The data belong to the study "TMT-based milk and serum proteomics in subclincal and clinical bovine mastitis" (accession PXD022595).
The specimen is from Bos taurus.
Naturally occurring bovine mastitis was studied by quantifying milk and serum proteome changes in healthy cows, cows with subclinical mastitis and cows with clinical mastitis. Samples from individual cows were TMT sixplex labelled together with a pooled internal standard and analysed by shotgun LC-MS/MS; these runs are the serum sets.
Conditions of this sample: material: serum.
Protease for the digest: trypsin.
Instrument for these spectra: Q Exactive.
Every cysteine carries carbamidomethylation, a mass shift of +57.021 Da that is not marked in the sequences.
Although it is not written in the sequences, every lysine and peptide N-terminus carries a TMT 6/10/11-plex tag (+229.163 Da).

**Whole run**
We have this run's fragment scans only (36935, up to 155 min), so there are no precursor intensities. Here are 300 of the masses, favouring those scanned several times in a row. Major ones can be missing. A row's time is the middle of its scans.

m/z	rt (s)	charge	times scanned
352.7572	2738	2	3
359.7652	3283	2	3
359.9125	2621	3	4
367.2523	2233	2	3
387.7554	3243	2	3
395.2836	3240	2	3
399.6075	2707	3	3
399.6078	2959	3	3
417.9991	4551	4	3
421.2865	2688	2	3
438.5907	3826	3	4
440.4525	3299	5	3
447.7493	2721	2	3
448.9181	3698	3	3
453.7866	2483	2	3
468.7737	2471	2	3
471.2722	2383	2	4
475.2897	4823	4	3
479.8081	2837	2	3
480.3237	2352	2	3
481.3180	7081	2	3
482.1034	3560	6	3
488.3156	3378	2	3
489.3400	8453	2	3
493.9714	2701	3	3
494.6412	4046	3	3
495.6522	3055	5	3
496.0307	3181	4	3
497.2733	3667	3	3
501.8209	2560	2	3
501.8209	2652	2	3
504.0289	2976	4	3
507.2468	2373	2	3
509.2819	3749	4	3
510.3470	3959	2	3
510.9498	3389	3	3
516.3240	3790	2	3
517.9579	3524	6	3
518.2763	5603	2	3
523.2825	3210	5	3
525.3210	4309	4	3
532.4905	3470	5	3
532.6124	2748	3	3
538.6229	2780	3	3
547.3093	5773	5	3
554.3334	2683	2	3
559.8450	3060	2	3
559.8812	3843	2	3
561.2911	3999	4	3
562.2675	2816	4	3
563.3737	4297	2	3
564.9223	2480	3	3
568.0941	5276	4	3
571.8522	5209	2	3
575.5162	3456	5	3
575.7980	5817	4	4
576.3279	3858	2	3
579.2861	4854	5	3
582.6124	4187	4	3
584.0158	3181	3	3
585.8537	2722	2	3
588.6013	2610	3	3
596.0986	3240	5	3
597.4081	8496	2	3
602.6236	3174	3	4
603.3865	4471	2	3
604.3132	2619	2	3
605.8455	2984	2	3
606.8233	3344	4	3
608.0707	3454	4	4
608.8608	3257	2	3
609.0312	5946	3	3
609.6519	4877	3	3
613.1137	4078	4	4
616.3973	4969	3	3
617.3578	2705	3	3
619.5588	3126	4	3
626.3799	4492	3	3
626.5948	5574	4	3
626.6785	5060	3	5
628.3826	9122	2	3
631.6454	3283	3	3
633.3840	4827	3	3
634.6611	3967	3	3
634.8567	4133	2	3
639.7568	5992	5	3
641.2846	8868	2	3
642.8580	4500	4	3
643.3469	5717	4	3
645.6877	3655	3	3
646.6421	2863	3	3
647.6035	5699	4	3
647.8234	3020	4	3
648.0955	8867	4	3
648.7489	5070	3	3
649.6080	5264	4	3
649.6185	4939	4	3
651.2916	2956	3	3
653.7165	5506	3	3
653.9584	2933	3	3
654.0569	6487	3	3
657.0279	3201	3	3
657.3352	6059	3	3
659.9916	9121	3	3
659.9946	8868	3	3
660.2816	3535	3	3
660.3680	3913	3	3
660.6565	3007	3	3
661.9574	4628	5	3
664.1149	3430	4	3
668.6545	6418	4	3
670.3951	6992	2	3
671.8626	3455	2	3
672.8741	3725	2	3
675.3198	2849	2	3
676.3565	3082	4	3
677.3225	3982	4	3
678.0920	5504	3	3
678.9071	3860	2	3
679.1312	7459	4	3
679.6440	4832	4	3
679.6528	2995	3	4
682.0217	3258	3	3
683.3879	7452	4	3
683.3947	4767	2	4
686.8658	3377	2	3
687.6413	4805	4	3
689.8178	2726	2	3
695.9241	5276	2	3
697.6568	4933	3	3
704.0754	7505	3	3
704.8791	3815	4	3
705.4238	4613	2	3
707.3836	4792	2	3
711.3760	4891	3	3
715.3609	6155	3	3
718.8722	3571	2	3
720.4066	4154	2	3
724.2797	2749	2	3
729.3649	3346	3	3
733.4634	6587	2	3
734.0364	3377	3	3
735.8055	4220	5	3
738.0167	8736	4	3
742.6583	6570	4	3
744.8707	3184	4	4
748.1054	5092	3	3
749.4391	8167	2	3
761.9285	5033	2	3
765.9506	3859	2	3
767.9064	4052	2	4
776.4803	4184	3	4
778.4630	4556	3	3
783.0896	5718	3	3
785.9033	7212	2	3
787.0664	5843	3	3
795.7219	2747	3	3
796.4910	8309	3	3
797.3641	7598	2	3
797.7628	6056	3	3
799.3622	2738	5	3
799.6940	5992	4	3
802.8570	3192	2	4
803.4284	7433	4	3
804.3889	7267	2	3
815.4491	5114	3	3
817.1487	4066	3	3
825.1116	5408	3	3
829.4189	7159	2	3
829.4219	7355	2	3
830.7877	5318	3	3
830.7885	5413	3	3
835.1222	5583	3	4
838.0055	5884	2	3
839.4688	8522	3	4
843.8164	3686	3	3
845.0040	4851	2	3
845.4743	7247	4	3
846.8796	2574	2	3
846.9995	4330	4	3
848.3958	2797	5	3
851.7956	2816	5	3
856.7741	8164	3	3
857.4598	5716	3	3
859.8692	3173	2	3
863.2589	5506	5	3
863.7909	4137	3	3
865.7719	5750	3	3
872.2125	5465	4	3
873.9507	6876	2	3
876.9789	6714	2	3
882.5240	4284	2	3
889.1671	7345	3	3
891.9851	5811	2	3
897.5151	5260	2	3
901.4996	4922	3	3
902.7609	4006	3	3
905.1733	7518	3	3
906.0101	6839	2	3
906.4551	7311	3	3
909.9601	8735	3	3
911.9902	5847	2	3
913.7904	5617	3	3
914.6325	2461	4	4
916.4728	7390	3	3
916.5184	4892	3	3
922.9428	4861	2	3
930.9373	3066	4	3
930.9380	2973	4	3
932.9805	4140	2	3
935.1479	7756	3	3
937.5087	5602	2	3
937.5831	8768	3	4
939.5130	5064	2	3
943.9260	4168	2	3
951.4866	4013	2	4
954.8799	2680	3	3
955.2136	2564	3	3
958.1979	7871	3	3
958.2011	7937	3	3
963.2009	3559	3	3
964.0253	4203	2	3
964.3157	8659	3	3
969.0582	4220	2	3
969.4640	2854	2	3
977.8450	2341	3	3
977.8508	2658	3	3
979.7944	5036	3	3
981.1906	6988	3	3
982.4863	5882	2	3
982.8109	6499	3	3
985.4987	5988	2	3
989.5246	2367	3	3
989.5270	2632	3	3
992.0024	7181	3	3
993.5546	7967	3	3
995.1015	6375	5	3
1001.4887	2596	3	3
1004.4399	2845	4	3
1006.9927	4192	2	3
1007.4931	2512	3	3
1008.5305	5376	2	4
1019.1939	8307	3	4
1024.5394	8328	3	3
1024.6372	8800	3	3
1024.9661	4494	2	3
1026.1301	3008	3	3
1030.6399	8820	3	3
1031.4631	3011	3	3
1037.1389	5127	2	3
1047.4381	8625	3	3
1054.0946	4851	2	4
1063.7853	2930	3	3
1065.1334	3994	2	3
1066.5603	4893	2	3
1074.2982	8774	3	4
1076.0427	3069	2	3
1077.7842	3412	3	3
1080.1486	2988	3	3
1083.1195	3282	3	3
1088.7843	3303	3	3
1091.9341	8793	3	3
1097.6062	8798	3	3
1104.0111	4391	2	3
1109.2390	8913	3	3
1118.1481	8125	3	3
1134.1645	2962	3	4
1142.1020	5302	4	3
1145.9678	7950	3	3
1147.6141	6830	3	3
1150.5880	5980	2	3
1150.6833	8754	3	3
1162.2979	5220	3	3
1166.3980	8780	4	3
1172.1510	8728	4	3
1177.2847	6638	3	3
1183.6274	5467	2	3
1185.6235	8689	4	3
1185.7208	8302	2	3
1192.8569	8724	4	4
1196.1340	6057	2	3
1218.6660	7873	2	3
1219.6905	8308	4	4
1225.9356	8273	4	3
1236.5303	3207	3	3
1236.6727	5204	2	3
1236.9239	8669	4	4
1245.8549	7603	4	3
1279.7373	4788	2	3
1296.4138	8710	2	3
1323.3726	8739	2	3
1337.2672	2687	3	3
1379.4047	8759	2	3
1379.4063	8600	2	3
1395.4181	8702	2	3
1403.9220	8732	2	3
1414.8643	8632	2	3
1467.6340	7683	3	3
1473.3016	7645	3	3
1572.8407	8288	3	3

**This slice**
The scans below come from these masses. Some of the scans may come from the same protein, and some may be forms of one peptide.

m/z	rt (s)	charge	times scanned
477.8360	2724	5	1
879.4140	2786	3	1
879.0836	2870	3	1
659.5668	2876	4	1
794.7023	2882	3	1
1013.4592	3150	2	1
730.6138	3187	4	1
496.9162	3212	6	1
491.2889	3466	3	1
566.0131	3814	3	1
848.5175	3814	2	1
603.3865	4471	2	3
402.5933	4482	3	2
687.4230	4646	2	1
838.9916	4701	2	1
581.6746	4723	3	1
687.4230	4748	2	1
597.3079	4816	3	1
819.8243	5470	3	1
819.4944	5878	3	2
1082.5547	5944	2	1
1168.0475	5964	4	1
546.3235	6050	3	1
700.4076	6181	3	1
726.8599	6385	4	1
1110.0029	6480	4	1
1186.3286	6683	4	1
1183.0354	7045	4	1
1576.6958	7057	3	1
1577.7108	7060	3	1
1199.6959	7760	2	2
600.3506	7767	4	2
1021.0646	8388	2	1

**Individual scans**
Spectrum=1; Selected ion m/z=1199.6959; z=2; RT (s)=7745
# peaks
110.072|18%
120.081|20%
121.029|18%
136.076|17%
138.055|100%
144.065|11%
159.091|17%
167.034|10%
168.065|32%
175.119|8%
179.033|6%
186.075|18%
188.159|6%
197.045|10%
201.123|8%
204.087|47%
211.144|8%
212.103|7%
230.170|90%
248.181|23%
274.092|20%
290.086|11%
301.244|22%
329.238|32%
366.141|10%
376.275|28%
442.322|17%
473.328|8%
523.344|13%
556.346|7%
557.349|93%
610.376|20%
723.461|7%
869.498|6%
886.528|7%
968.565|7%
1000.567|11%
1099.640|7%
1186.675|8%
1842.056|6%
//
Possible peptides:
  VLDPNTVFALVNYISFK [near certain]
Source protein: Alpha-1-antiproteinase (SERPINA1, P34955)
Fragment annotation: 120.081 (Imm-F) | 136.076 (Imm-Y) | 230.170 (intact tag) | 301.244 (a1) | 329.238 (b1) | 376.275 (y1) | 442.322 (b2) | 523.344 (y2) | 557.349 (b3) | 610.376 (y3) | 723.461 (y4) | 869.498 (b6) | 886.528 (y5) | 968.565 (b7) | 1000.567 (y6) | 1099.640 (y7) | 1186.675 (b9) | 1842.056 (y14)

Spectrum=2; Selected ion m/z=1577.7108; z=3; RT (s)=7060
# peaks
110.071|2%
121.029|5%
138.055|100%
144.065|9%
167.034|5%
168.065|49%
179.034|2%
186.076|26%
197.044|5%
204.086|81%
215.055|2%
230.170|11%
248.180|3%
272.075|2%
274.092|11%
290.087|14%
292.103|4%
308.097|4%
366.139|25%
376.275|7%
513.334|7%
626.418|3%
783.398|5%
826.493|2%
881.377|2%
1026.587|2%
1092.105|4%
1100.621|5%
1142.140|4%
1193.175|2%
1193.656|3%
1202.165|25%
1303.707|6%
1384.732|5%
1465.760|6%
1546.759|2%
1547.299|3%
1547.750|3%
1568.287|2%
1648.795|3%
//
Possible peptides:
  GLGFNLTELAEAEIHK with an N-glycan of about 2530 Da, composition not settled, taking the precursor as the M+1 isotope peak [very likely]
Source protein: Alpha-1-antiproteinase (SERPINA1, P34955)
Fragment annotation: 110.071 (Imm-H) | 138.055 (ox HexNAc fragment) | 144.065 (ox HexNAc fragment) | 168.065 (ox HexNAc-2H2O) | 186.076 (ox HexNAc-H2O) | 204.086 (ox HexNAc) | 230.170 (intact tag) | 274.092 (ox NeuAc-H2O) | 292.103 (ox NeuAc) | 366.139 (ox HexHexNAc) | 376.275 (y1) | 513.334 (y2) | 626.418 (y3) | 826.493 (y5) | 1100.621 (Y0²⁺) | 1202.165 (Y1²⁺) | 1303.707 (Y2²⁺) | 1384.732 (Y3²⁺) | 1465.760 (Y4²⁺)

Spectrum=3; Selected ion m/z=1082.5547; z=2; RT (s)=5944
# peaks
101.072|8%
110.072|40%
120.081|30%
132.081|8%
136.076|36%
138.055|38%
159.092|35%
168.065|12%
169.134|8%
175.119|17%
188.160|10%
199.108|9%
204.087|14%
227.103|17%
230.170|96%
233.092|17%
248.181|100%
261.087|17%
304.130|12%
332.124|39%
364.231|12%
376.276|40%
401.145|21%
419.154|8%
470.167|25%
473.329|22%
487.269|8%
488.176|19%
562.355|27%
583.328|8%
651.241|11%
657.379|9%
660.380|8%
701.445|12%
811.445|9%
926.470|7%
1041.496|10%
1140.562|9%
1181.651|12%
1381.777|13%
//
Possible peptides:
  VQFSWFVDDVEVHTAR [very likely]
Source protein: Ig-like domain-containing protein (A0AAA9T0J6)
Fragment annotation: 101.072 (Imm-Q) | 110.072 (Imm-H) | 120.081 (Imm-F) | 159.092 (Imm-W) | 175.119 (y1) | 230.170 (intact tag) | 583.328 (y5) | 811.445 (y7) | 926.470 (y8) | 1041.496 (y9) | 1140.562 (y10)

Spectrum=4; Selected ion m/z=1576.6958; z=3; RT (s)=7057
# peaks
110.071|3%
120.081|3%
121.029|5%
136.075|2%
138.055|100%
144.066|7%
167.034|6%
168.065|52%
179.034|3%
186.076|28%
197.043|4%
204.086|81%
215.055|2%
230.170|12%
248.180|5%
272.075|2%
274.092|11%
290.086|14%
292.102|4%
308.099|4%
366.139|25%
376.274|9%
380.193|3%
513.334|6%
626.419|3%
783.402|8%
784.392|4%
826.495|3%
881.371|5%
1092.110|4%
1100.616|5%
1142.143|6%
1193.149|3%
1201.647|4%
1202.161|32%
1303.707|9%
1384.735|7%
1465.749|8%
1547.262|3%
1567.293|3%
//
Possible peptides:
  GLGFN[+2527.8577]LTELAEAEIHK [very likely]
Source protein: Alpha-1-antiproteinase (SERPINA1, P34955)
Fragment annotation: 110.071 (Imm-H) | 120.081 (Imm-F) | 138.055 (ox HexNAc fragment) | 144.066 (ox HexNAc fragment) | 168.065 (ox HexNAc-2H2O) | 186.076 (ox HexNAc-H2O) | 204.086 (ox HexNAc) | 230.170 (intact tag) | 274.092 (ox NeuAc-H2O) | 290.086 (ox NeuGc-H2O) | 292.102 (ox NeuAc) | 308.099 (ox NeuGc) | 366.139 (ox HexHexNAc) | 376.274 (y1) | 380.193 (int(EIH)) | 513.334 (y2) | 626.419 (y3) | 826.495 (y5) | 1100.616 (Y0²⁺) | 1202.161 (Y1²⁺) | 1303.707 (Y2²⁺) | 1384.735 (Y3²⁺) | 1465.749 (Y4²⁺)

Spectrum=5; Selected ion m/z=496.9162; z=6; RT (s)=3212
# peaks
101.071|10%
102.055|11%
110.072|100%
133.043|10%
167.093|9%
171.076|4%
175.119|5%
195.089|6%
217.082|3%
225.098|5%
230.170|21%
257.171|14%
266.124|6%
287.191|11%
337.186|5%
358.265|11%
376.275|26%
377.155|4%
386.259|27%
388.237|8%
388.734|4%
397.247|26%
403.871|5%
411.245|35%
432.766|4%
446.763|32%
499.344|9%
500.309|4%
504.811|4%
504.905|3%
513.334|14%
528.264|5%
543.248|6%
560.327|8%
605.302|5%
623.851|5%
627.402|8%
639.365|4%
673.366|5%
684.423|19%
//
Possible peptides:
  GVLQGHAVQETDDTSHQEAACHK [near certain]
Source protein: Alpha-1-antiproteinase (SERPINA1, P34955)
Fragment annotation: 101.071 (Imm-Q) | 102.055 (Imm-E) | 110.072 (Imm-H) | 133.043 (Imm-C(cam)) | 167.093 (int(GH-CO)) | 195.089 (int(GH)) | 217.082 (int(TD)) | 225.098 (int(SH)) | 230.170 (intact tag) | 257.171 (y2²⁺) | 266.124 (int(HQ)) | 287.191 (b1) | 337.186 (y3²⁺) | 358.265 (a2) | 376.275 (y1) | 386.259 (b2) | 403.871 (y8³⁺) | 411.245 (b6²⁺) | 446.763 (b7²⁺) | 499.344 (b3) | 504.905 (y11³⁺) | 513.334 (y2) | 528.264 (y7-NH3²⁺) | 543.248 (y12³⁺) | 560.327 (b9²⁺) | 605.302 (y8²⁺) | 627.402 (b4) | 673.366 (y3) | 684.423 (b5)

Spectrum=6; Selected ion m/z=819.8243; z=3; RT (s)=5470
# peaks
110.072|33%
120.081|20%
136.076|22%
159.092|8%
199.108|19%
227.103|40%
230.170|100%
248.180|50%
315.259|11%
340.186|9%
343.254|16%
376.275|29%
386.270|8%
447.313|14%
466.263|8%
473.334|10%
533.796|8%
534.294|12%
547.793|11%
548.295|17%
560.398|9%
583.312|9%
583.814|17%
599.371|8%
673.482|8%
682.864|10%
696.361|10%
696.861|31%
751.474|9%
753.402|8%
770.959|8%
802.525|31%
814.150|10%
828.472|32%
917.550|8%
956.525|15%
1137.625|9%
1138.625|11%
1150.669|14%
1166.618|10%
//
Possible peptides:
  LQQLEDKLNN[+0.9840]ELLAK [near certain]
Source protein: Alpha-1-antiproteinase (SERPINA1, P34955)
Fragment annotation: 230.170 (intact tag) | 315.259 (a1) | 343.254 (b1) | 376.275 (y1) | 447.313 (y2) | 560.398 (y3) | 599.371 (b3) | 673.482 (y4) | 751.474 (y9²⁺) | 770.959 (b9²⁺) | 802.525 (y5) | 814.150 (prec-NH3³⁺) | 828.472 (b10²⁺) | 917.550 (y6) | 956.525 (b6)

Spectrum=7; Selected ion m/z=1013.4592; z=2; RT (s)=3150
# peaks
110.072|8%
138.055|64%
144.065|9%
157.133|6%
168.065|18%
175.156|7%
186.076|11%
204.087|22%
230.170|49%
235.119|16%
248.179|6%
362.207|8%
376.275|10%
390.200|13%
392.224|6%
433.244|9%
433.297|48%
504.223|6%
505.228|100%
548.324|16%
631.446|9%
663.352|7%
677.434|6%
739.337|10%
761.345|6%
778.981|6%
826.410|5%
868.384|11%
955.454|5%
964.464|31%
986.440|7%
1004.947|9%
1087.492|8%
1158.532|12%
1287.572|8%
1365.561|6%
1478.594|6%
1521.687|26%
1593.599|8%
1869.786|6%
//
Possible peptides:
  CDPHEATCYDDGK [near certain]
Source protein: Fibronectin (FN1, P07589)
Fragment annotation: 110.072 (Imm-H) | 230.170 (intact tag) | 235.119 (int(PH)) | 362.207 (a1) | 376.275 (y1) | 390.200 (b1) | 433.297 (y2) | 505.228 (b2) | 548.324 (y3) | 663.352 (y4) | 739.337 (b4) | 761.345 (y11²⁺) | 826.410 (y5) | 868.384 (b5) | 986.440 (y6) | 1004.947 (prec-NH3²⁺) | 1087.492 (y7) | 1158.532 (y8) | 1287.572 (y9) | 1478.594 (b10) | 1521.687 (y11) | 1593.599 (b11)

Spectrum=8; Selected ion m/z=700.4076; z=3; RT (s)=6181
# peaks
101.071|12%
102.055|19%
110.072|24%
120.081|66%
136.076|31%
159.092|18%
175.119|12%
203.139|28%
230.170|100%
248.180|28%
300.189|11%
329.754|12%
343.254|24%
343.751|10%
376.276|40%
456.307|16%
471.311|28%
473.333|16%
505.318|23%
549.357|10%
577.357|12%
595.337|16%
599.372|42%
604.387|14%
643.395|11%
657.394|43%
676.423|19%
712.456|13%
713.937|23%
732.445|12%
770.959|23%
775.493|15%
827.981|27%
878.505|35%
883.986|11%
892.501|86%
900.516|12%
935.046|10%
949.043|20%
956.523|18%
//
Relative to scan 6, this peptide measures about 358.25 Da lighter. Shared peaks include that scan's b1, b3, b6 and b9²⁺.
Possible peptides:
  LQQLEDKLNNELLA [near certain]
Source protein: Alpha-1-antiproteinase (SERPINA1, P34955)
Fragment annotation: 101.071 (Imm-Q) | 102.055 (Imm-E) | 203.139 (y2) | 230.170 (intact tag) | 343.254 (b1) | 471.311 (b2) | 599.372 (b3) | 657.394 (b7²⁺) | 712.456 (b4) | 713.937 (b8²⁺) | 770.959 (b9²⁺) | 827.981 (b10²⁺) | 883.986 (b11-NH3²⁺) | 892.501 (b11²⁺) | 949.043 (b12²⁺) | 956.523 (b6)

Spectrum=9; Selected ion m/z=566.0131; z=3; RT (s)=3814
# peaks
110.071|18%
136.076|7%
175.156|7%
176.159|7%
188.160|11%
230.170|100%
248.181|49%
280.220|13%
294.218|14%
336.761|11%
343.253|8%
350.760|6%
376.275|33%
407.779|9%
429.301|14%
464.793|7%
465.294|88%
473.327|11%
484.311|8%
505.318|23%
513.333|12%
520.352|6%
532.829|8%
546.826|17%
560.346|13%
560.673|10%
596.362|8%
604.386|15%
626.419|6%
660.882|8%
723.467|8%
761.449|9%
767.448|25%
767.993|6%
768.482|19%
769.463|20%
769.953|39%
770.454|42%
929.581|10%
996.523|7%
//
Possible peptides:
  KINDYVEK [near certain]
Source protein: Alpha-1-antiproteinase (SERPINA1, P34955)
Fragment annotation: 136.076 (Imm-Y) | 230.170 (intact tag) | 294.218 (b1²⁺) | 350.760 (b2²⁺) | 376.275 (y1) | 407.779 (b3²⁺) | 465.294 (b4²⁺) | 505.318 (y2) | 546.826 (b5²⁺) | 596.362 (b6²⁺) | 604.386 (y3) | 660.882 (b7²⁺) | 767.448 (y4) | 929.581 (b4) | 996.523 (y6)

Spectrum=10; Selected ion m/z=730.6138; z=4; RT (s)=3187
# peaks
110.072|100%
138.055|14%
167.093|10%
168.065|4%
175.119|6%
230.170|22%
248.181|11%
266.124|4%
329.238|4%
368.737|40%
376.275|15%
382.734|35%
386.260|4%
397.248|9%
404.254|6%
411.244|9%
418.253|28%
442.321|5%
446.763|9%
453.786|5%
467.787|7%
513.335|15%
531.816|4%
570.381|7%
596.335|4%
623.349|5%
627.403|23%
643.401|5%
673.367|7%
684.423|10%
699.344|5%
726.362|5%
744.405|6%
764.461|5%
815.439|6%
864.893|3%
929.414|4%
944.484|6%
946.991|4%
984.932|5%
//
Compared with scan 5, the neutral mass is about 57.03 Da lighter. The peaks in common include scan 5's y1, y2 and y3. Moved by the same mass, divided by the ion's charge: scan 5's b2 to 329.238 (b1 here), b3 to 442.321 (b2 here), b4 to 570.381 (b3 here), b5 to 627.403 (b4 here), b6²⁺ to 382.734 (b5²⁺ here).
Possible peptides:
  VLQGHAVQETDDTSHQEAACHK [near certain]
Source protein: Alpha-1-antiproteinase (SERPINA1, P34955)
Fragment annotation: 110.072 (Imm-H) | 230.170 (intact tag) | 266.124 (int(HQ)) | 329.238 (b1) | 376.275 (y1) | 382.734 (b5²⁺) | 418.253 (b6²⁺) | 442.321 (b2) | 467.787 (b7²⁺) | 513.335 (y2) | 531.816 (b8²⁺) | 570.381 (b3) | 596.335 (b9²⁺) | 627.403 (b4) | 673.367 (y3) | 699.344 (y10²⁺) | 726.362 (prec-NH3⁴⁺) | 744.405 (y4) | 764.461 (b5) | 815.439 (y5) | 864.893 (y13²⁺) | 929.414 (y14²⁺) | 944.484 (y6) | 984.932 (y15-NH3²⁺)

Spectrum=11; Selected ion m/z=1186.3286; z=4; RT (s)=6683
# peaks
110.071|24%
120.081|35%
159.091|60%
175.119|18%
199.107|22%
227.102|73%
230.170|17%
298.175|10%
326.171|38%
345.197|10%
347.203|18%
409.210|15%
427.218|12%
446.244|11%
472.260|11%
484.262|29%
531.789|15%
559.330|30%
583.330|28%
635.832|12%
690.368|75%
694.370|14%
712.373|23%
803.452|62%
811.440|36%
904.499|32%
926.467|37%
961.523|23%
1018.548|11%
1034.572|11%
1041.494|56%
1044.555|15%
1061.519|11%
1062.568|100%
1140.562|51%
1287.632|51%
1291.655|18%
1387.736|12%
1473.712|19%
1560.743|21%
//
Against scan 3, the neutral mass is about 2578.19 Da heavier. Shared peaks include that scan's y1, y5, y7, y8, y9 and y10.
Possible peptides:
  DTLMITGTPEVTCVVVNVGHDNPEVQFSWFVDDVEVHTAR [near certain]
Source protein: Ig-like domain-containing protein (A0AAA9T0J6)
Fragment annotation: 110.071 (Imm-H) | 120.081 (Imm-F) | 159.091 (Imm-W) | 175.119 (y1) | 199.107 (int(TP)) | 227.102 (int(PE)) | 230.170 (intact tag) | 326.171 (int(PEV)) | 345.197 (b1) | 347.203 (y3) | 427.218 (int(TPEV)) | 446.244 (b2) | 484.262 (y4) | 559.330 (b3) | 583.330 (y5) | 690.368 (b4) | 712.373 (y6) | 803.452 (b5) | 811.440 (y7) | 904.499 (b6) | 926.467 (y8) | 961.523 (b7) | 1034.572 (a8) | 1041.494 (y9) | 1044.555 (b8-H2O) | 1062.568 (b8) | 1140.562 (y10) | 1287.632 (y11) | 1387.736 (b11) | 1473.712 (y12) | 1560.743 (y13)

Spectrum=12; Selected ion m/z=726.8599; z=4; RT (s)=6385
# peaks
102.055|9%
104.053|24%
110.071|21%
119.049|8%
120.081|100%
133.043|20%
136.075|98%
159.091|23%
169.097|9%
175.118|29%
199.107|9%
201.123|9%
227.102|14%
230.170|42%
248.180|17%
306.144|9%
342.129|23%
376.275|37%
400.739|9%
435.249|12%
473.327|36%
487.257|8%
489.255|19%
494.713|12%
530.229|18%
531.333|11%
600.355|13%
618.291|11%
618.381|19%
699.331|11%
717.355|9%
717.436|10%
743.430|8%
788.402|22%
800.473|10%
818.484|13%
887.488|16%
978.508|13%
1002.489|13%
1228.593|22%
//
Possible peptides:
  STLSVTCMVTGFYPEDVAVEWQR [near certain]
Source protein: Ig-like domain-containing protein (A0AAA9T0J6)
Fragment annotation: 102.055 (Imm-E) | 104.053 (Imm-M) | 120.081 (Imm-F) | 133.043 (Imm-C(cam)) | 136.075 (Imm-Y) | 159.091 (Imm-W) | 175.118 (y1) | 199.107 (int(PE-CO)) | 201.123 (int(LS)) | 227.102 (int(PE)) | 230.170 (intact tag) | 306.144 (int(TGF)) | 342.129 (int(PED)) | 489.255 (y3) | 531.333 (b3) | 600.355 (b4-H2O) | 618.291 (y4) | 717.355 (y5) | 717.436 (b5) | 788.402 (y6) | 800.473 (b6-H2O) | 818.484 (b6) | 887.488 (y7) | 978.508 (b7) | 1002.489 (y8) | 1228.593 (y10)

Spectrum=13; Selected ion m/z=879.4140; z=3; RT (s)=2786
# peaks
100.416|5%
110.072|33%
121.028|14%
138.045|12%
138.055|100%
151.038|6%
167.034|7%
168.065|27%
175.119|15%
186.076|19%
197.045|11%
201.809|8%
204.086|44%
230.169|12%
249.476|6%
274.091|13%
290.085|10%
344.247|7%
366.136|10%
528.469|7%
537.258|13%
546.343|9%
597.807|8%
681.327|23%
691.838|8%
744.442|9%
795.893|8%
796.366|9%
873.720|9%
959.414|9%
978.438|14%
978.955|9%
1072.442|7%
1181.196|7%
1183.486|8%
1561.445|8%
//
Possible peptides:
  RPGAEPGNEGSTAHSYN[+0.9840]QYSQR [very likely]
Source protein: Fibronectin (FN1, P07589)
Fragment annotation: 110.072 (Imm-H) | 175.119 (y1) | 230.169 (intact tag) | 597.807 (b10²⁺) | 681.327 (y5) | 691.838 (b12²⁺) | 795.893 (b14²⁺) | 796.366 (y6) | 959.414 (y7) | 978.438 (b17²⁺)

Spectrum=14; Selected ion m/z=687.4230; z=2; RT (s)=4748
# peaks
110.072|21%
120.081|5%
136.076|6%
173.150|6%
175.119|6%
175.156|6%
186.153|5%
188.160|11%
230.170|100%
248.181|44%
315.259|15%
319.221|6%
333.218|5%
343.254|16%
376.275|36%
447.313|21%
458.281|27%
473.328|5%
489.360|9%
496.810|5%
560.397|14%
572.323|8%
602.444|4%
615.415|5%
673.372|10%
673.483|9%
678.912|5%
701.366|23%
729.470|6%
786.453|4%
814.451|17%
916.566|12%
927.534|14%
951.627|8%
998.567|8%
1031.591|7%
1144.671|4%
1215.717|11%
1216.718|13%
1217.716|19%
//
Compared with scan 6, this peptide measures about 1083.62 Da lighter. Shared peaks include scan 6's b1, y1, y2, y3 and y4.
Possible peptides:
  LN[+0.9840]NELLAK [near certain]
Source protein: Alpha-1-antiproteinase (SERPINA1, P34955)
Fragment annotation: 230.170 (intact tag) | 315.259 (a1) | 343.254 (b1) | 376.275 (y1) | 447.313 (y2) | 458.281 (b2) | 560.397 (y3) | 572.323 (b3) | 673.372 (a4) | 673.483 (y4) | 678.912 (prec-NH3²⁺) | 701.366 (b4) | 786.453 (a5) | 814.451 (b5) | 916.566 (y6) | 927.534 (b6) | 998.567 (b7) | 1031.591 (y7)

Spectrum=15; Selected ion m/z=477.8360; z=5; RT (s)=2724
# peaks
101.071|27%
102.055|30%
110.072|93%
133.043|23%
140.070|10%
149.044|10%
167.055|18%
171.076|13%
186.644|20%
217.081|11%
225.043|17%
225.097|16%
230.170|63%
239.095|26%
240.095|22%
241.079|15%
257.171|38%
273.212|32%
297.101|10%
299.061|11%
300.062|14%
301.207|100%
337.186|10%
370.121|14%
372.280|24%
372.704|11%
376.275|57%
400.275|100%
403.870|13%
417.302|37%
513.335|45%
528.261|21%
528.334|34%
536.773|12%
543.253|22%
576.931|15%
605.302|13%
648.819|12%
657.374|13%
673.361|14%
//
Compared with scan 10, this peptide measures about 534.28 Da lighter. Shared peaks include that scan's y1, y2 and y3.
Possible peptides:
  AVQETDDTSHQEAACHK [near certain]
Source protein: Alpha-1-antiproteinase (SERPINA1, P34955)
Fragment annotation: 101.071 (Imm-Q) | 102.055 (Imm-E) | 110.072 (Imm-H) | 133.043 (Imm-C(cam)) | 217.081 (int(TD)) | 225.097 (int(SH)) | 230.170 (intact tag) | 257.171 (y2²⁺) | 273.212 (a1) | 301.207 (b1) | 337.186 (y3²⁺) | 372.280 (a2) | 372.704 (y4²⁺) | 376.275 (y1) | 400.275 (b2) | 403.870 (y8³⁺) | 513.335 (y2) | 528.261 (y7-NH3²⁺) | 528.334 (b3) | 536.773 (y7²⁺) | 543.253 (y12³⁺) | 576.931 (y13³⁺) | 605.302 (y8²⁺) | 648.819 (y9²⁺) | 657.374 (b4) | 673.361 (y3)

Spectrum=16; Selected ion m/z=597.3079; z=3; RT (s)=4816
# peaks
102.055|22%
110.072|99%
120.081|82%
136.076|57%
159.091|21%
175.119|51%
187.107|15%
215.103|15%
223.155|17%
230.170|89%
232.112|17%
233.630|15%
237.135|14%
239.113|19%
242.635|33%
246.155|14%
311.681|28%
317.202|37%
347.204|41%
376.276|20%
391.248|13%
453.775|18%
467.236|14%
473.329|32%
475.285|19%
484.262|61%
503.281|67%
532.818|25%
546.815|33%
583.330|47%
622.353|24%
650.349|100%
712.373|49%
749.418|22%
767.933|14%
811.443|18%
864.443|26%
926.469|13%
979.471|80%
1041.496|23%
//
Compared with scan 3, the neutral mass is about 374.19 Da lighter. Shared peaks include that scan's y1, y5, y7, y8 and y9.
Possible peptides:
  SWFVDDVEVHTAR [near certain]
Source protein: Ig-like domain-containing protein (A0AAA9T0J6)
Fragment annotation: 102.055 (Imm-E) | 110.072 (Imm-H) | 120.081 (Imm-F) | 159.091 (Imm-W) | 175.119 (y1) | 187.107 (int(VD-CO)) | 215.103 (int(VD)) | 230.170 (intact tag) | 233.630 (y4-H2O²⁺) | 237.135 (int(VH)) | 239.113 (int(HT)) | 242.635 (y4²⁺) | 246.155 (y2) | 317.202 (b1) | 347.204 (y3) | 467.236 (y4-NH3) | 475.285 (a2) | 484.262 (y4) | 503.281 (b2) | 583.330 (y5) | 622.353 (a3) | 650.349 (b3) | 712.373 (y6) | 749.418 (b4) | 811.443 (y7) | 864.443 (b5) | 926.469 (y8) | 979.471 (b6) | 1041.496 (y9)

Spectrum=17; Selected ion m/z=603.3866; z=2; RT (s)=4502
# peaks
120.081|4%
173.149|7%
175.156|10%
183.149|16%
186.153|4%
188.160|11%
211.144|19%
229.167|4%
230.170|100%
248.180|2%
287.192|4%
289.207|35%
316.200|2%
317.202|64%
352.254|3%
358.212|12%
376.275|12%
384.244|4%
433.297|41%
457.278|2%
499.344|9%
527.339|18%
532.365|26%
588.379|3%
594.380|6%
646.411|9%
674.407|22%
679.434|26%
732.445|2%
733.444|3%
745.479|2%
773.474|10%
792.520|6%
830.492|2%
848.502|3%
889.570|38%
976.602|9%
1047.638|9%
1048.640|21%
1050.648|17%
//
Possible peptides:
  SPLFVGK [near certain]
Source protein: Alpha-1-antiproteinase (SERPINA1, P34955)
Fragment annotation: 120.081 (Imm-F) | 183.149 (int(PL-CO)) | 211.144 (int(PL)) | 230.170 (intact tag) | 289.207 (a1) | 317.202 (b1) | 358.212 (int(PLF)) | 376.275 (y1) | 433.297 (y2) | 457.278 (int(PLFV)) | 499.344 (a3) | 527.339 (b3) | 532.365 (y3) | 594.380 (prec-H2O²⁺) | 646.411 (a4) | 674.407 (b4) | 679.434 (y4) | 745.479 (a5) | 773.474 (b5) | 792.520 (y5) | 830.492 (b6) | 889.570 (y6)

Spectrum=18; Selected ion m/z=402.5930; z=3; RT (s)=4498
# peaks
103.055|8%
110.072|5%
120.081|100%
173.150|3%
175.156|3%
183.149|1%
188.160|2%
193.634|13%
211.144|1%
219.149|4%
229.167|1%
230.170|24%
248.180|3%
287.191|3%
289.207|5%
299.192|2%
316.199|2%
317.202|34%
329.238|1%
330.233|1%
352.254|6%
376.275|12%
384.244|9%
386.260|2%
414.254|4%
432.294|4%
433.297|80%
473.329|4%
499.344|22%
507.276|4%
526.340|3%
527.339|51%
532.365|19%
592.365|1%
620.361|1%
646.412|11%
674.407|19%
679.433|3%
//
The same neutral mass as scan 17, in a different charge state and at about the same time. Shared peaks include that scan's b1, b3, b4, y1, y2, y3 and y4.
Possible peptides:
  SPLFVGK [near certain]
Source protein: Alpha-1-antiproteinase (SERPINA1, P34955)
Fragment annotation: 120.081 (Imm-F) | 183.149 (int(PL-CO)) | 211.144 (int(PL)) | 230.170 (intact tag) | 289.207 (a1) | 317.202 (b1) | 376.275 (y1) | 386.260 (a2) | 414.254 (b2) | 433.297 (y2) | 499.344 (a3) | 527.339 (b3) | 532.365 (y3) | 646.412 (a4) | 674.407 (b4) | 679.433 (y4)

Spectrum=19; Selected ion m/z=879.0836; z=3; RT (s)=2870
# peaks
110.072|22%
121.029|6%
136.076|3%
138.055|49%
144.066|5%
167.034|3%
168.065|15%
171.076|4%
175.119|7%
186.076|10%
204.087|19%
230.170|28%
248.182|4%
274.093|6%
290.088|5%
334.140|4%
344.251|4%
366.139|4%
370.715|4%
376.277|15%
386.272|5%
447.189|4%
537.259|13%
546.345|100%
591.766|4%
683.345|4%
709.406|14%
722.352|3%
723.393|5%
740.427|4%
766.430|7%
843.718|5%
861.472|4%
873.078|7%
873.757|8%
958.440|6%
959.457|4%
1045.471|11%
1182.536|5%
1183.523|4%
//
Possible peptides:
  RPGAEPGNEGSTAHSYNQYSQR [very likely]
Source protein: Fibronectin (FN1, P07589)
Fragment annotation: 110.072 (Imm-H) | 136.076 (Imm-Y) | 175.119 (y1) | 230.170 (intact tag) | 370.715 (b5²⁺) | 386.272 (b1) | 591.766 (y9²⁺) | 723.393 (b5-NH3) | 740.427 (b5) | 873.078 (prec-H2O³⁺) | 958.440 (y7) | 1045.471 (y8) | 1182.536 (y9)

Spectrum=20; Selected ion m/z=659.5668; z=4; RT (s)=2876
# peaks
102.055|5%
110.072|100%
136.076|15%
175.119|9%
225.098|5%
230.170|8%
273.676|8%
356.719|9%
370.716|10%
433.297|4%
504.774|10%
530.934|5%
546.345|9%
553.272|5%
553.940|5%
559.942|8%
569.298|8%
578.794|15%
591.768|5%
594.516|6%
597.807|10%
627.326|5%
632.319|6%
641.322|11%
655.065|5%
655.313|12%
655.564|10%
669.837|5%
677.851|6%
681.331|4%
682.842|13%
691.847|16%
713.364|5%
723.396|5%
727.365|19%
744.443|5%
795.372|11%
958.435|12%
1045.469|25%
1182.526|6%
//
Same neutral mass as scan 19, in a different charge state and at about the same time. Recurring here: scan 19's b5²⁺, y1, y7, y8, y9 and y9²⁺.
Possible peptides:
  RPGAEPGNEGSTAHSYNQYSQR [near certain]
Source protein: Fibronectin (FN1, P07589)
Fragment annotation: 102.055 (Imm-E) | 110.072 (Imm-H) | 136.076 (Imm-Y) | 175.119 (y1) | 225.098 (int(HS)) | 230.170 (intact tag) | 370.716 (b5²⁺) | 504.774 (b8²⁺) | 530.934 (b14³⁺) | 553.272 (y4) | 559.942 (b15³⁺) | 569.298 (b9²⁺) | 591.768 (y9²⁺) | 597.807 (b10²⁺) | 632.319 (b11-H2O²⁺) | 641.322 (b11²⁺) | 655.065 (prec-H2O⁴⁺) | 655.313 (prec-NH3⁴⁺) | 655.564 (prec-NH3⁴⁺ M+1) | 681.331 (y5) | 682.842 (b12-H2O²⁺) | 691.847 (b12²⁺) | 723.396 (b5-NH3) | 727.365 (b13²⁺) | 795.372 (y6) | 958.435 (y7) | 1045.469 (y8) | 1182.526 (y9)

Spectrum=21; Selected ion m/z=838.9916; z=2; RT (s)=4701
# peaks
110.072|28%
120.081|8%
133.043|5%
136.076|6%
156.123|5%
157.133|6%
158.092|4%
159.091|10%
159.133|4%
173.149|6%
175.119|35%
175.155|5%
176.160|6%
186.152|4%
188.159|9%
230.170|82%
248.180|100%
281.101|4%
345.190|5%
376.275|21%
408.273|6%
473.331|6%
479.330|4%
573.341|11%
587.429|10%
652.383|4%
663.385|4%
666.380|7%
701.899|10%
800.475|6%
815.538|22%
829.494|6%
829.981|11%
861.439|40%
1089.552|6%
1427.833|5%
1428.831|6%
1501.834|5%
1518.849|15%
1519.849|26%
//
Possible peptides:
  KLDGICWAVR selected as M+1 [near certain]
Source protein: Complement component C8 gamma chain (C8G, A0A3Q1MRQ2)
Fragment annotation: 133.043 (Imm-C(cam)) | 158.092 (y1-NH3) | 159.091 (Imm-W) | 175.119 (y1) | 230.170 (intact tag) | 573.341 (b6²⁺) | 587.429 (b1) | 666.380 (b7²⁺) | 701.899 (b8²⁺) | 815.538 (b3) | 829.981 (prec-NH3²⁺) | 861.439 (y7) | 1089.552 (y9)

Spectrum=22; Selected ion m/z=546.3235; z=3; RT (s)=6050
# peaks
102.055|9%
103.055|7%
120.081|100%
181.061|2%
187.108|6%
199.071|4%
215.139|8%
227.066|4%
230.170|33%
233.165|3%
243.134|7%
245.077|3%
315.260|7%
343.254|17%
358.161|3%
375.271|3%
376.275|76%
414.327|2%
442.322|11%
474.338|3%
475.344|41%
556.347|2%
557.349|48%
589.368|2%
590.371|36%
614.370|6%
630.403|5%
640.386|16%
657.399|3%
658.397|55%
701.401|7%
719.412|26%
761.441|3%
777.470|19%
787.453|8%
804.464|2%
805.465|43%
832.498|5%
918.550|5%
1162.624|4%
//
Possible peptides:
  LVDTFLEDVK [near certain]
Source protein: Alpha-1-antiproteinase (SERPINA1, P34955)
Fragment annotation: 102.055 (Imm-E) | 120.081 (Imm-F) | 215.139 (int(LE-CO)) | 227.066 (int(ED-H2O)) | 230.170 (intact tag) | 243.134 (int(LE)) | 245.077 (int(ED)) | 315.260 (a1) | 343.254 (b1) | 358.161 (int(LED)) | 376.275 (y1) | 414.327 (a2) | 442.322 (b2) | 475.344 (y2) | 557.349 (b3) | 590.371 (y3) | 630.403 (a4) | 640.386 (b4-H2O) | 658.397 (b4) | 701.401 (y4-H2O) | 719.412 (y4) | 777.470 (a5) | 787.453 (b5-H2O) | 805.465 (b5) | 832.498 (y5) | 918.550 (b6) | 1162.624 (b8)

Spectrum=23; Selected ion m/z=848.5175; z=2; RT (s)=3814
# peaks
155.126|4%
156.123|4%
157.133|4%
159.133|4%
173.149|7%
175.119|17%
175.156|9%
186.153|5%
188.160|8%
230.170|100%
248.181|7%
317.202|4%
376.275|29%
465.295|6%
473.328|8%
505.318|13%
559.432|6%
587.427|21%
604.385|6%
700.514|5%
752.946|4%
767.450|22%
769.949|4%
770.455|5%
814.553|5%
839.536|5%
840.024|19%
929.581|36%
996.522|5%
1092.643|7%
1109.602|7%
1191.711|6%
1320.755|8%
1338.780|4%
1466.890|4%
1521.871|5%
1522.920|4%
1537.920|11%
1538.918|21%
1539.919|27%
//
Same neutral mass as scan 9, in a different charge state and at about the same time. The peaks in common include that scan's b4, b4²⁺, y1, y2, y3, y4 and y6.
Possible peptides:
  KINDYVEK [near certain]
Source protein: Alpha-1-antiproteinase (SERPINA1, P34955)
Fragment annotation: 230.170 (intact tag) | 376.275 (y1) | 465.295 (b4²⁺) | 505.318 (y2) | 559.432 (a1) | 587.427 (b1) | 604.385 (y3) | 700.514 (b2) | 767.450 (y4) | 814.553 (b3) | 929.581 (b4) | 996.522 (y6) | 1092.643 (b5) | 1109.602 (y7) | 1191.711 (b6) | 1320.755 (b7)

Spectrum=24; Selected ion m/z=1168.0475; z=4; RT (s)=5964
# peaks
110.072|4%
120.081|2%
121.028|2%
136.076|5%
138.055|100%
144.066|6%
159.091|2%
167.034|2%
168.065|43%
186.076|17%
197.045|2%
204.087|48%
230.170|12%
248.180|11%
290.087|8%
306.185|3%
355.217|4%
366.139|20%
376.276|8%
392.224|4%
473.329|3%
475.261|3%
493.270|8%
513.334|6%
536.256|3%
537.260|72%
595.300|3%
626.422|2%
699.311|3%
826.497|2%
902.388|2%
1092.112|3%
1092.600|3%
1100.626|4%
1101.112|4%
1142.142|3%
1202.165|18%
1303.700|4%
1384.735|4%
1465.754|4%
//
Possible peptides:
  GLGFNLTELAEAEIHK carrying about 2467 Da of N-glycan of unsettled composition, taking the precursor as the M+2 isotope peak [very likely]
Source protein: Alpha-1-antiproteinase (SERPINA1, P34955)
Fragment annotation: 110.072 (Imm-H) | 120.081 (Imm-F) | 138.055 (ox HexNAc fragment) | 144.066 (ox HexNAc fragment) | 168.065 (ox HexNAc-2H2O) | 186.076 (ox HexNAc-H2O) | 204.087 (ox HexNAc) | 230.170 (intact tag) | 366.139 (ox HexHexNAc) | 376.276 (y1) | 513.334 (y2) | 626.422 (y3) | 826.497 (y5) | 1100.626 (Y0²⁺) | 1202.165 (Y1²⁺) | 1303.700 (Y2²⁺) | 1384.735 (Y3²⁺) | 1465.754 (Y4²⁺)

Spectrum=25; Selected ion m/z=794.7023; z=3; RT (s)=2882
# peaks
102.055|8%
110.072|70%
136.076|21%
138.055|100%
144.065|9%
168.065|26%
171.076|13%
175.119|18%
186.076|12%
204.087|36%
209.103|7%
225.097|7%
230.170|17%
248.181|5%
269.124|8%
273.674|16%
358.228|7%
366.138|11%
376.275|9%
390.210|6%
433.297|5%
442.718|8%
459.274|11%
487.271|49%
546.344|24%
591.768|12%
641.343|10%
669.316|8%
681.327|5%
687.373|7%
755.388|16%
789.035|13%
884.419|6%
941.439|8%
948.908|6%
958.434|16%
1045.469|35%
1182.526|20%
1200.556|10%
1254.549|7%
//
Against scan 19, the neutral mass is about 253.14 Da lighter. Recurring here: that scan's y1, y7, y8, y9 and y9²⁺.
Possible peptides:
  GAEPGNEGSTAHSYNQYSQR [near certain]
Source protein: Fibronectin (FN1, P07589)
Fragment annotation: 102.055 (Imm-E) | 110.072 (Imm-H) | 136.076 (Imm-Y) | 175.119 (y1) | 209.103 (int(AH)) | 225.097 (int(HS)) | 230.170 (intact tag) | 269.124 (int(PGN)) | 358.228 (b2) | 390.210 (y3) | 459.274 (a3) | 487.271 (b3) | 591.768 (y9²⁺) | 641.343 (b5) | 669.316 (b12²⁺) | 681.327 (y5) | 755.388 (b6) | 958.434 (y7) | 1045.469 (y8) | 1182.526 (y9) | 1200.556 (b11)

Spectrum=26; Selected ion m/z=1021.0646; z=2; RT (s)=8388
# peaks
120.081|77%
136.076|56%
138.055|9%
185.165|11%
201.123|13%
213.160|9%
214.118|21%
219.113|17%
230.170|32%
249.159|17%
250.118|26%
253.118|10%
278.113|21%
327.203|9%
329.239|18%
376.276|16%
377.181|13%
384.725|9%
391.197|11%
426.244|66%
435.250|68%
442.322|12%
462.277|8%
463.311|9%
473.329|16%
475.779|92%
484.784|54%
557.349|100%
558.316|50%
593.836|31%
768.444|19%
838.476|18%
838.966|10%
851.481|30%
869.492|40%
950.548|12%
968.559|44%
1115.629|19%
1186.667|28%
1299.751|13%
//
Relative to scan 1, the neutral mass is about 357.26 Da lighter. Recurring here: scan 1's b1, b2, b3, b6, b7 and b9. Shifted by that mass: that scan's y3 to 253.118 (y2 here).
Possible peptides:
  VLDPNTVFALVNYISF [near certain]
Source protein: Alpha-1-antiproteinase (SERPINA1, P34955)
Fragment annotation: 120.081 (Imm-F) | 136.076 (Imm-Y) | 185.165 (int(LV-CO)) | 201.123 (int(TV)) | 213.160 (int(LV)) | 214.118 (int(VN)) | 219.113 (int(FA)) | 230.170 (intact tag) | 250.118 (int(NY-CO)) | 253.118 (y2) | 278.113 (int(NY)) | 327.203 (int(LVN)) | 329.239 (b1) | 377.181 (int(VNY)) | 391.197 (int(NYI)) | 442.322 (b2) | 557.349 (b3) | 768.444 (b5) | 851.481 (b6-H2O) | 869.492 (b6) | 950.548 (b7-H2O) | 968.559 (b7) | 1115.629 (b8) | 1186.667 (b9) | 1299.751 (b10)

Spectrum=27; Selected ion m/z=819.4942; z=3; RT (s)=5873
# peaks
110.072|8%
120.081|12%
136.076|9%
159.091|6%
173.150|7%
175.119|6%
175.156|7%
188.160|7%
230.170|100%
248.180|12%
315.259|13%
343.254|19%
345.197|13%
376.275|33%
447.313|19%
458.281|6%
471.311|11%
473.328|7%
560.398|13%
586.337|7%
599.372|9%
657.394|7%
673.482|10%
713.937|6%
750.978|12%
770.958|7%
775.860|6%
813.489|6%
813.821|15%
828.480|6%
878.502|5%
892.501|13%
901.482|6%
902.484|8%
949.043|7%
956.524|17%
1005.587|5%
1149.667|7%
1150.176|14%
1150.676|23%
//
Against scan 6, this peptide measures about 0.99 Da lighter. Recurring here: scan 6's b1, b3, b6, b9²⁺, y1, y2, y3 and y4. Shifted by that mass, divided by the ion's charge: scan 6's y9²⁺ to 750.978.
Possible peptides:
  LQQLEDKLNNELLAK [near certain]
Source protein: Alpha-1-antiproteinase (SERPINA1, P34955)
Fragment annotation: 230.170 (intact tag) | 315.259 (a1) | 343.254 (b1) | 376.275 (y1) | 447.313 (y2) | 471.311 (b2) | 560.398 (y3) | 599.372 (b3) | 657.394 (b7²⁺) | 673.482 (y4) | 713.937 (b8²⁺) | 750.978 (y9²⁺) | 770.958 (b9²⁺) | 813.489 (prec-H2O³⁺) | 813.821 (prec-NH3³⁺) | 892.501 (b11²⁺) | 949.043 (b12²⁺) | 956.524 (b6) | 1005.587 (b13²⁺)

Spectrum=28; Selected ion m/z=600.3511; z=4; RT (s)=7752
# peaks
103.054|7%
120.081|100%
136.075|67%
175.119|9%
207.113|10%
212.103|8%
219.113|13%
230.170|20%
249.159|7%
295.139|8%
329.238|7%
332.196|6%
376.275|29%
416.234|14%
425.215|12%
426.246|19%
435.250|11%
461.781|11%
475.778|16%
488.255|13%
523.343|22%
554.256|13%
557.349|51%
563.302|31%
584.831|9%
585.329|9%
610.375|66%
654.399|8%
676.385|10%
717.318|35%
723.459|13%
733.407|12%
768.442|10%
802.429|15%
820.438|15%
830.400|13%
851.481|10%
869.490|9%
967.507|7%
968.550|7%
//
Same neutral mass as scan 1, in a different charge state and at about the same time. Shared peaks include that scan's b1, b3, b6, b7, y1, y2, y3 and y4.
Possible peptides:
  VLDPNTVFALVNYISFK [near certain]
Source protein: Alpha-1-antiproteinase (SERPINA1, P34955)
Fragment annotation: 120.081 (Imm-F) | 136.075 (Imm-Y) | 212.103 (int(PN)) | 219.113 (int(FA)) | 230.170 (intact tag) | 329.238 (b1) | 332.196 (int(FAL)) | 376.275 (y1) | 435.250 (y5-NH3²⁺) | 523.343 (y2) | 557.349 (b3) | 610.375 (y3) | 654.399 (b4) | 723.459 (y4) | 768.442 (b5) | 851.481 (b6-H2O) | 869.490 (b6) | 968.550 (b7)
Likely co-fragmented peptide: DAFLGSFLYEYSR [z=3] - 175.119 (y1) | 416.234 (b2) | 425.215 (y3) | 554.256 (y4) | 563.302 (b3) | 676.385 (b4) | 717.318 (y5) | 733.407 (b5) | 820.438 (b6) | 830.400 (y6) | 967.507 (b7)

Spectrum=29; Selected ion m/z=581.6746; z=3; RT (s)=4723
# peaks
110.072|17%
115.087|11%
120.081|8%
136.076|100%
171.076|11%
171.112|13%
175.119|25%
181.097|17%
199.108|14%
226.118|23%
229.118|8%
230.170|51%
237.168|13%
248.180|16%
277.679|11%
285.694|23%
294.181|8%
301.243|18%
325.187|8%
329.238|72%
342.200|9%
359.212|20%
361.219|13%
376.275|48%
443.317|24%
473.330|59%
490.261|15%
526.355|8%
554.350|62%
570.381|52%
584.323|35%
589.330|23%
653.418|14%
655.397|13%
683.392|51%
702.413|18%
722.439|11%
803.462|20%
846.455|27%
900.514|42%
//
Possible peptides:
  EPQVYVLDPPK [near certain]
Source protein: Ig-like domain-containing protein (A0AAA9T0J6)
Fragment annotation: 136.076 (Imm-Y) | 226.118 (int(PQ)) | 229.118 (int(LD)) | 230.170 (intact tag) | 237.168 (y2²⁺) | 285.694 (y3²⁺) | 325.187 (int(PQV)) | 359.212 (b1) | 376.275 (y1) | 473.330 (y2) | 570.381 (y3) | 584.323 (b3) | 655.397 (a4) | 683.392 (b4) | 846.455 (b5)

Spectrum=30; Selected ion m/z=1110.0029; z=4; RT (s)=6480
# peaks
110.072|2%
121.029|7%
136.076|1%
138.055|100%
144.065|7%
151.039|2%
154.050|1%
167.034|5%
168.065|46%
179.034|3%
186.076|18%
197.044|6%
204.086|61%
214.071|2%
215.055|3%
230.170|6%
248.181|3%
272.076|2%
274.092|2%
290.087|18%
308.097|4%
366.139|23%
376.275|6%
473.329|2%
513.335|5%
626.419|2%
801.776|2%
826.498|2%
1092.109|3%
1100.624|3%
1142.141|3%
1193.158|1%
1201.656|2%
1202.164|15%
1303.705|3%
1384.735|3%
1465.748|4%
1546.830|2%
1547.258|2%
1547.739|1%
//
Possible peptides:
  GLGFN[+2236.7623]LTELAEAEIHK [very likely]
Source protein: Alpha-1-antiproteinase (SERPINA1, P34955)
Fragment annotation: 110.072 (Imm-H) | 138.055 (ox HexNAc fragment) | 144.065 (ox HexNAc fragment) | 168.065 (ox HexNAc-2H2O) | 186.076 (ox HexNAc-H2O) | 204.086 (ox HexNAc) | 230.170 (intact tag) | 290.087 (ox NeuGc-H2O) | 308.097 (ox NeuGc) | 366.139 (ox HexHexNAc) | 376.275 (y1) | 513.335 (y2) | 626.419 (y3) | 801.776 (Y1³⁺) | 826.498 (y5) | 1100.624 (Y0²⁺) | 1202.164 (Y1²⁺) | 1303.705 (Y2²⁺) | 1384.735 (Y3²⁺) | 1465.748 (Y4²⁺)

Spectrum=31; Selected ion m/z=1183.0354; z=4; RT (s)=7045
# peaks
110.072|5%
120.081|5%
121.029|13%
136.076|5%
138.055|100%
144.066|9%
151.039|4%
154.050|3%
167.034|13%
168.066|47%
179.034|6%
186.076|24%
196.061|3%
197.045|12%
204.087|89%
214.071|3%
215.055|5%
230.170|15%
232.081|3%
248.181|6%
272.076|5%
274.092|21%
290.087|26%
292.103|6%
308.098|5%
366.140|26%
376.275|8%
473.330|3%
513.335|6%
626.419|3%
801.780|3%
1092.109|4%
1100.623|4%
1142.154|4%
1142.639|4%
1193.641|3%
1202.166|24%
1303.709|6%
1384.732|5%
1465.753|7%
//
Possible peptides:
  GLGFN[+2527.8577]LTELAEAEIHK selected as M+1 [very likely]
Source protein: Alpha-1-antiproteinase (SERPINA1, P34955)
Fragment annotation: 110.072 (Imm-H) | 120.081 (Imm-F) | 138.055 (ox HexNAc fragment) | 144.066 (ox HexNAc fragment) | 168.066 (ox HexNAc-2H2O) | 186.076 (ox HexNAc-H2O) | 204.087 (ox HexNAc) | 230.170 (intact tag) | 274.092 (ox NeuAc-H2O) | 290.087 (ox NeuGc-H2O) | 292.103 (ox NeuAc) | 308.098 (ox NeuGc) | 366.140 (ox HexHexNAc) | 376.275 (y1) | 513.335 (y2) | 626.419 (y3) | 801.780 (Y1³⁺) | 1100.623 (Y0²⁺) | 1202.166 (Y1²⁺) | 1303.709 (Y2²⁺) | 1384.732 (Y3²⁺) | 1465.753 (Y4²⁺)

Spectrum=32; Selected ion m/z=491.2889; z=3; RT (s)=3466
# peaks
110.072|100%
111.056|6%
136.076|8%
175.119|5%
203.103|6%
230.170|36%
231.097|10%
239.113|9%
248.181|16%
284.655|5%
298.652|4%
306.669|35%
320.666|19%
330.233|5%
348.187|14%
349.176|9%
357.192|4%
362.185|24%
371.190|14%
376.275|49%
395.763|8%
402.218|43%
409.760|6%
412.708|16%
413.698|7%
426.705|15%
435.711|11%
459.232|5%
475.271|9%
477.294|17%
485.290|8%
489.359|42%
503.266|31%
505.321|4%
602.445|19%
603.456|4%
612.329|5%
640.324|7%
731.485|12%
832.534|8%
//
Possible peptides:
  GN[+0.9840]THTEILK [near certain]
Source protein: Alpha-1-antiproteinase (SERPINA1, P34955)
Fragment annotation: 110.072 (Imm-H) | 203.103 (int(TE-CO)) | 230.170 (intact tag) | 231.097 (int(TE)) | 239.113 (int(TH)) | 320.666 (b4²⁺) | 362.185 (b5-H2O²⁺) | 371.190 (b5²⁺) | 376.275 (y1) | 402.218 (b2) | 426.705 (b6-H2O²⁺) | 435.711 (b6²⁺) | 475.271 (a3) | 485.290 (prec-H2O³⁺) | 489.359 (y2) | 503.266 (b3) | 602.445 (y3) | 612.329 (a4) | 640.324 (b4) | 731.485 (y4) | 832.534 (y5)

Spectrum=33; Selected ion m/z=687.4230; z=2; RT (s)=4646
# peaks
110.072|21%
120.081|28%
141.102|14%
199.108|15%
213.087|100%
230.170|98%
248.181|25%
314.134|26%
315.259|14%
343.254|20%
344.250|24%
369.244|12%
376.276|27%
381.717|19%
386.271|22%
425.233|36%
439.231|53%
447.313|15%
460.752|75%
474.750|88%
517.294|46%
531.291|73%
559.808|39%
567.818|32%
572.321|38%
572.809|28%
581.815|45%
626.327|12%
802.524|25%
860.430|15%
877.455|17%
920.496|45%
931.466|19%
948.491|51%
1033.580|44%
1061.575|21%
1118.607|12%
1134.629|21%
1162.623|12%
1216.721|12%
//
Possible peptides:
  LNN[+0.9840]ELLAK [toss-up]
Source protein: Alpha-1-antiproteinase (SERPINA1, P34955), if the peptide is right
Fragment annotation: 230.170 (intact tag) | 315.259 (a1) | 343.254 (b1) | 376.276 (y1) | 447.313 (y2) | 572.321 (b3) | 802.524 (y5)

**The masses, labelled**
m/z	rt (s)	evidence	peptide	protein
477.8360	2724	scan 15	AVQETDDTSHQEAACHK	SERPINA1
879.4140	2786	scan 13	RPGAEPGNEGSTAHSYN[+0.9840]QYSQR	FN1
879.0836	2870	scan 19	RPGAEPGNEGSTAHSYNQYSQR	FN1
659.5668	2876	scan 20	RPGAEPGNEGSTAHSYNQYSQR	FN1
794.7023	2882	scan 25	GAEPGNEGSTAHSYNQYSQR	FN1
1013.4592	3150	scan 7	CDPHEATCYDDGK	FN1
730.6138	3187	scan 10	VLQGHAVQETDDTSHQEAACHK	SERPINA1
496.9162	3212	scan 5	GVLQGHAVQETDDTSHQEAACHK	SERPINA1
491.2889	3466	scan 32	GN[+0.9840]THTEILK	SERPINA1
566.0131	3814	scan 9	KINDYVEK	SERPINA1
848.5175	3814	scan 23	KINDYVEK	SERPINA1
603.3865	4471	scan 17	SPLFVGK	SERPINA1
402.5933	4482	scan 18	SPLFVGK	SERPINA1
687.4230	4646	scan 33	LNN[+0.9840]ELLAK (only a guess)	SERPINA1, if the peptide is right
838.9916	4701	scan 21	KLDGICWAVR selected as M+1	C8G
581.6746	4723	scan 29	EPQVYVLDPPK	Ig-like domain-containing protein (A0AAA9T0J6)
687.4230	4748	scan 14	LN[+0.9840]NELLAK	SERPINA1
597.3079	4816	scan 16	SWFVDDVEVHTAR	Ig-like domain-containing protein (A0AAA9T0J6)
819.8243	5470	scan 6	LQQLEDKLNN[+0.9840]ELLAK	SERPINA1
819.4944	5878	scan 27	LQQLEDKLNNELLAK	SERPINA1
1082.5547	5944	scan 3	VQFSWFVDDVEVHTAR	Ig-like domain-containing protein (A0AAA9T0J6)
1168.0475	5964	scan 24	GLGFNLTELAEAEIHK, glycosylated (about 2467 Da of glycan, composition uncertain), taking the precursor as the M+2 isotope peak	SERPINA1
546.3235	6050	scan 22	LVDTFLEDVK	SERPINA1
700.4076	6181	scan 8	LQQLEDKLNNELLA	SERPINA1
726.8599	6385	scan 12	STLSVTCMVTGFYPEDVAVEWQR	Ig-like domain-containing protein (A0AAA9T0J6)
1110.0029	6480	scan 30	GLGFN[+2236.7623]LTELAEAEIHK	SERPINA1
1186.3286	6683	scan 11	DTLMITGTPEVTCVVVNVGHDNPEVQFSWFVDDVEVHTAR	Ig-like domain-containing protein (A0AAA9T0J6)
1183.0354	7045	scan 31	GLGFN[+2527.8577]LTELAEAEIHK selected as M+1	SERPINA1
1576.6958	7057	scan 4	GLGFN[+2527.8577]LTELAEAEIHK	SERPINA1
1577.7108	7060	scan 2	GLGFNLTELAEAEIHK carrying about 2530 Da of N-glycan of unsettled composition, taking the precursor as the M+1 isotope peak	SERPINA1
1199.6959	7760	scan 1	VLDPNTVFALVNYISFK	SERPINA1
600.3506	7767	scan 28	VLDPNTVFALVNYISFK	SERPINA1
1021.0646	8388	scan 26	VLDPNTVFALVNYISF	SERPINA1

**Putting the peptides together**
- Scans 1, 2, 4, 5, 6, 8, 9, 10, 14, 15, 17, 18, 22, 23, 24, 26, 27, 28, 30, 31 and 32: 13 peptides of Alpha-1-antiproteinase (SERPINA1, P34955). These scans cover residues 25-47, 92-116, 148-157, 178-185, 197-213, 282-296 and 403-409 of its 416 residues. Scan 33 may belong here too.
- Scans 3, 11, 12, 16 and 29: 5 peptides of Ig-like domain-containing protein (A0AAA9T0J6). These scans cover residues 94-133, 190-200 and 206-228 of its 364 residues.
- Scans 7, 13, 19, 20 and 25: 3 peptides of Fibronectin (FN1, P07589). These scans cover residues 2380-2392 and 2427-2448 of its 2478 residues.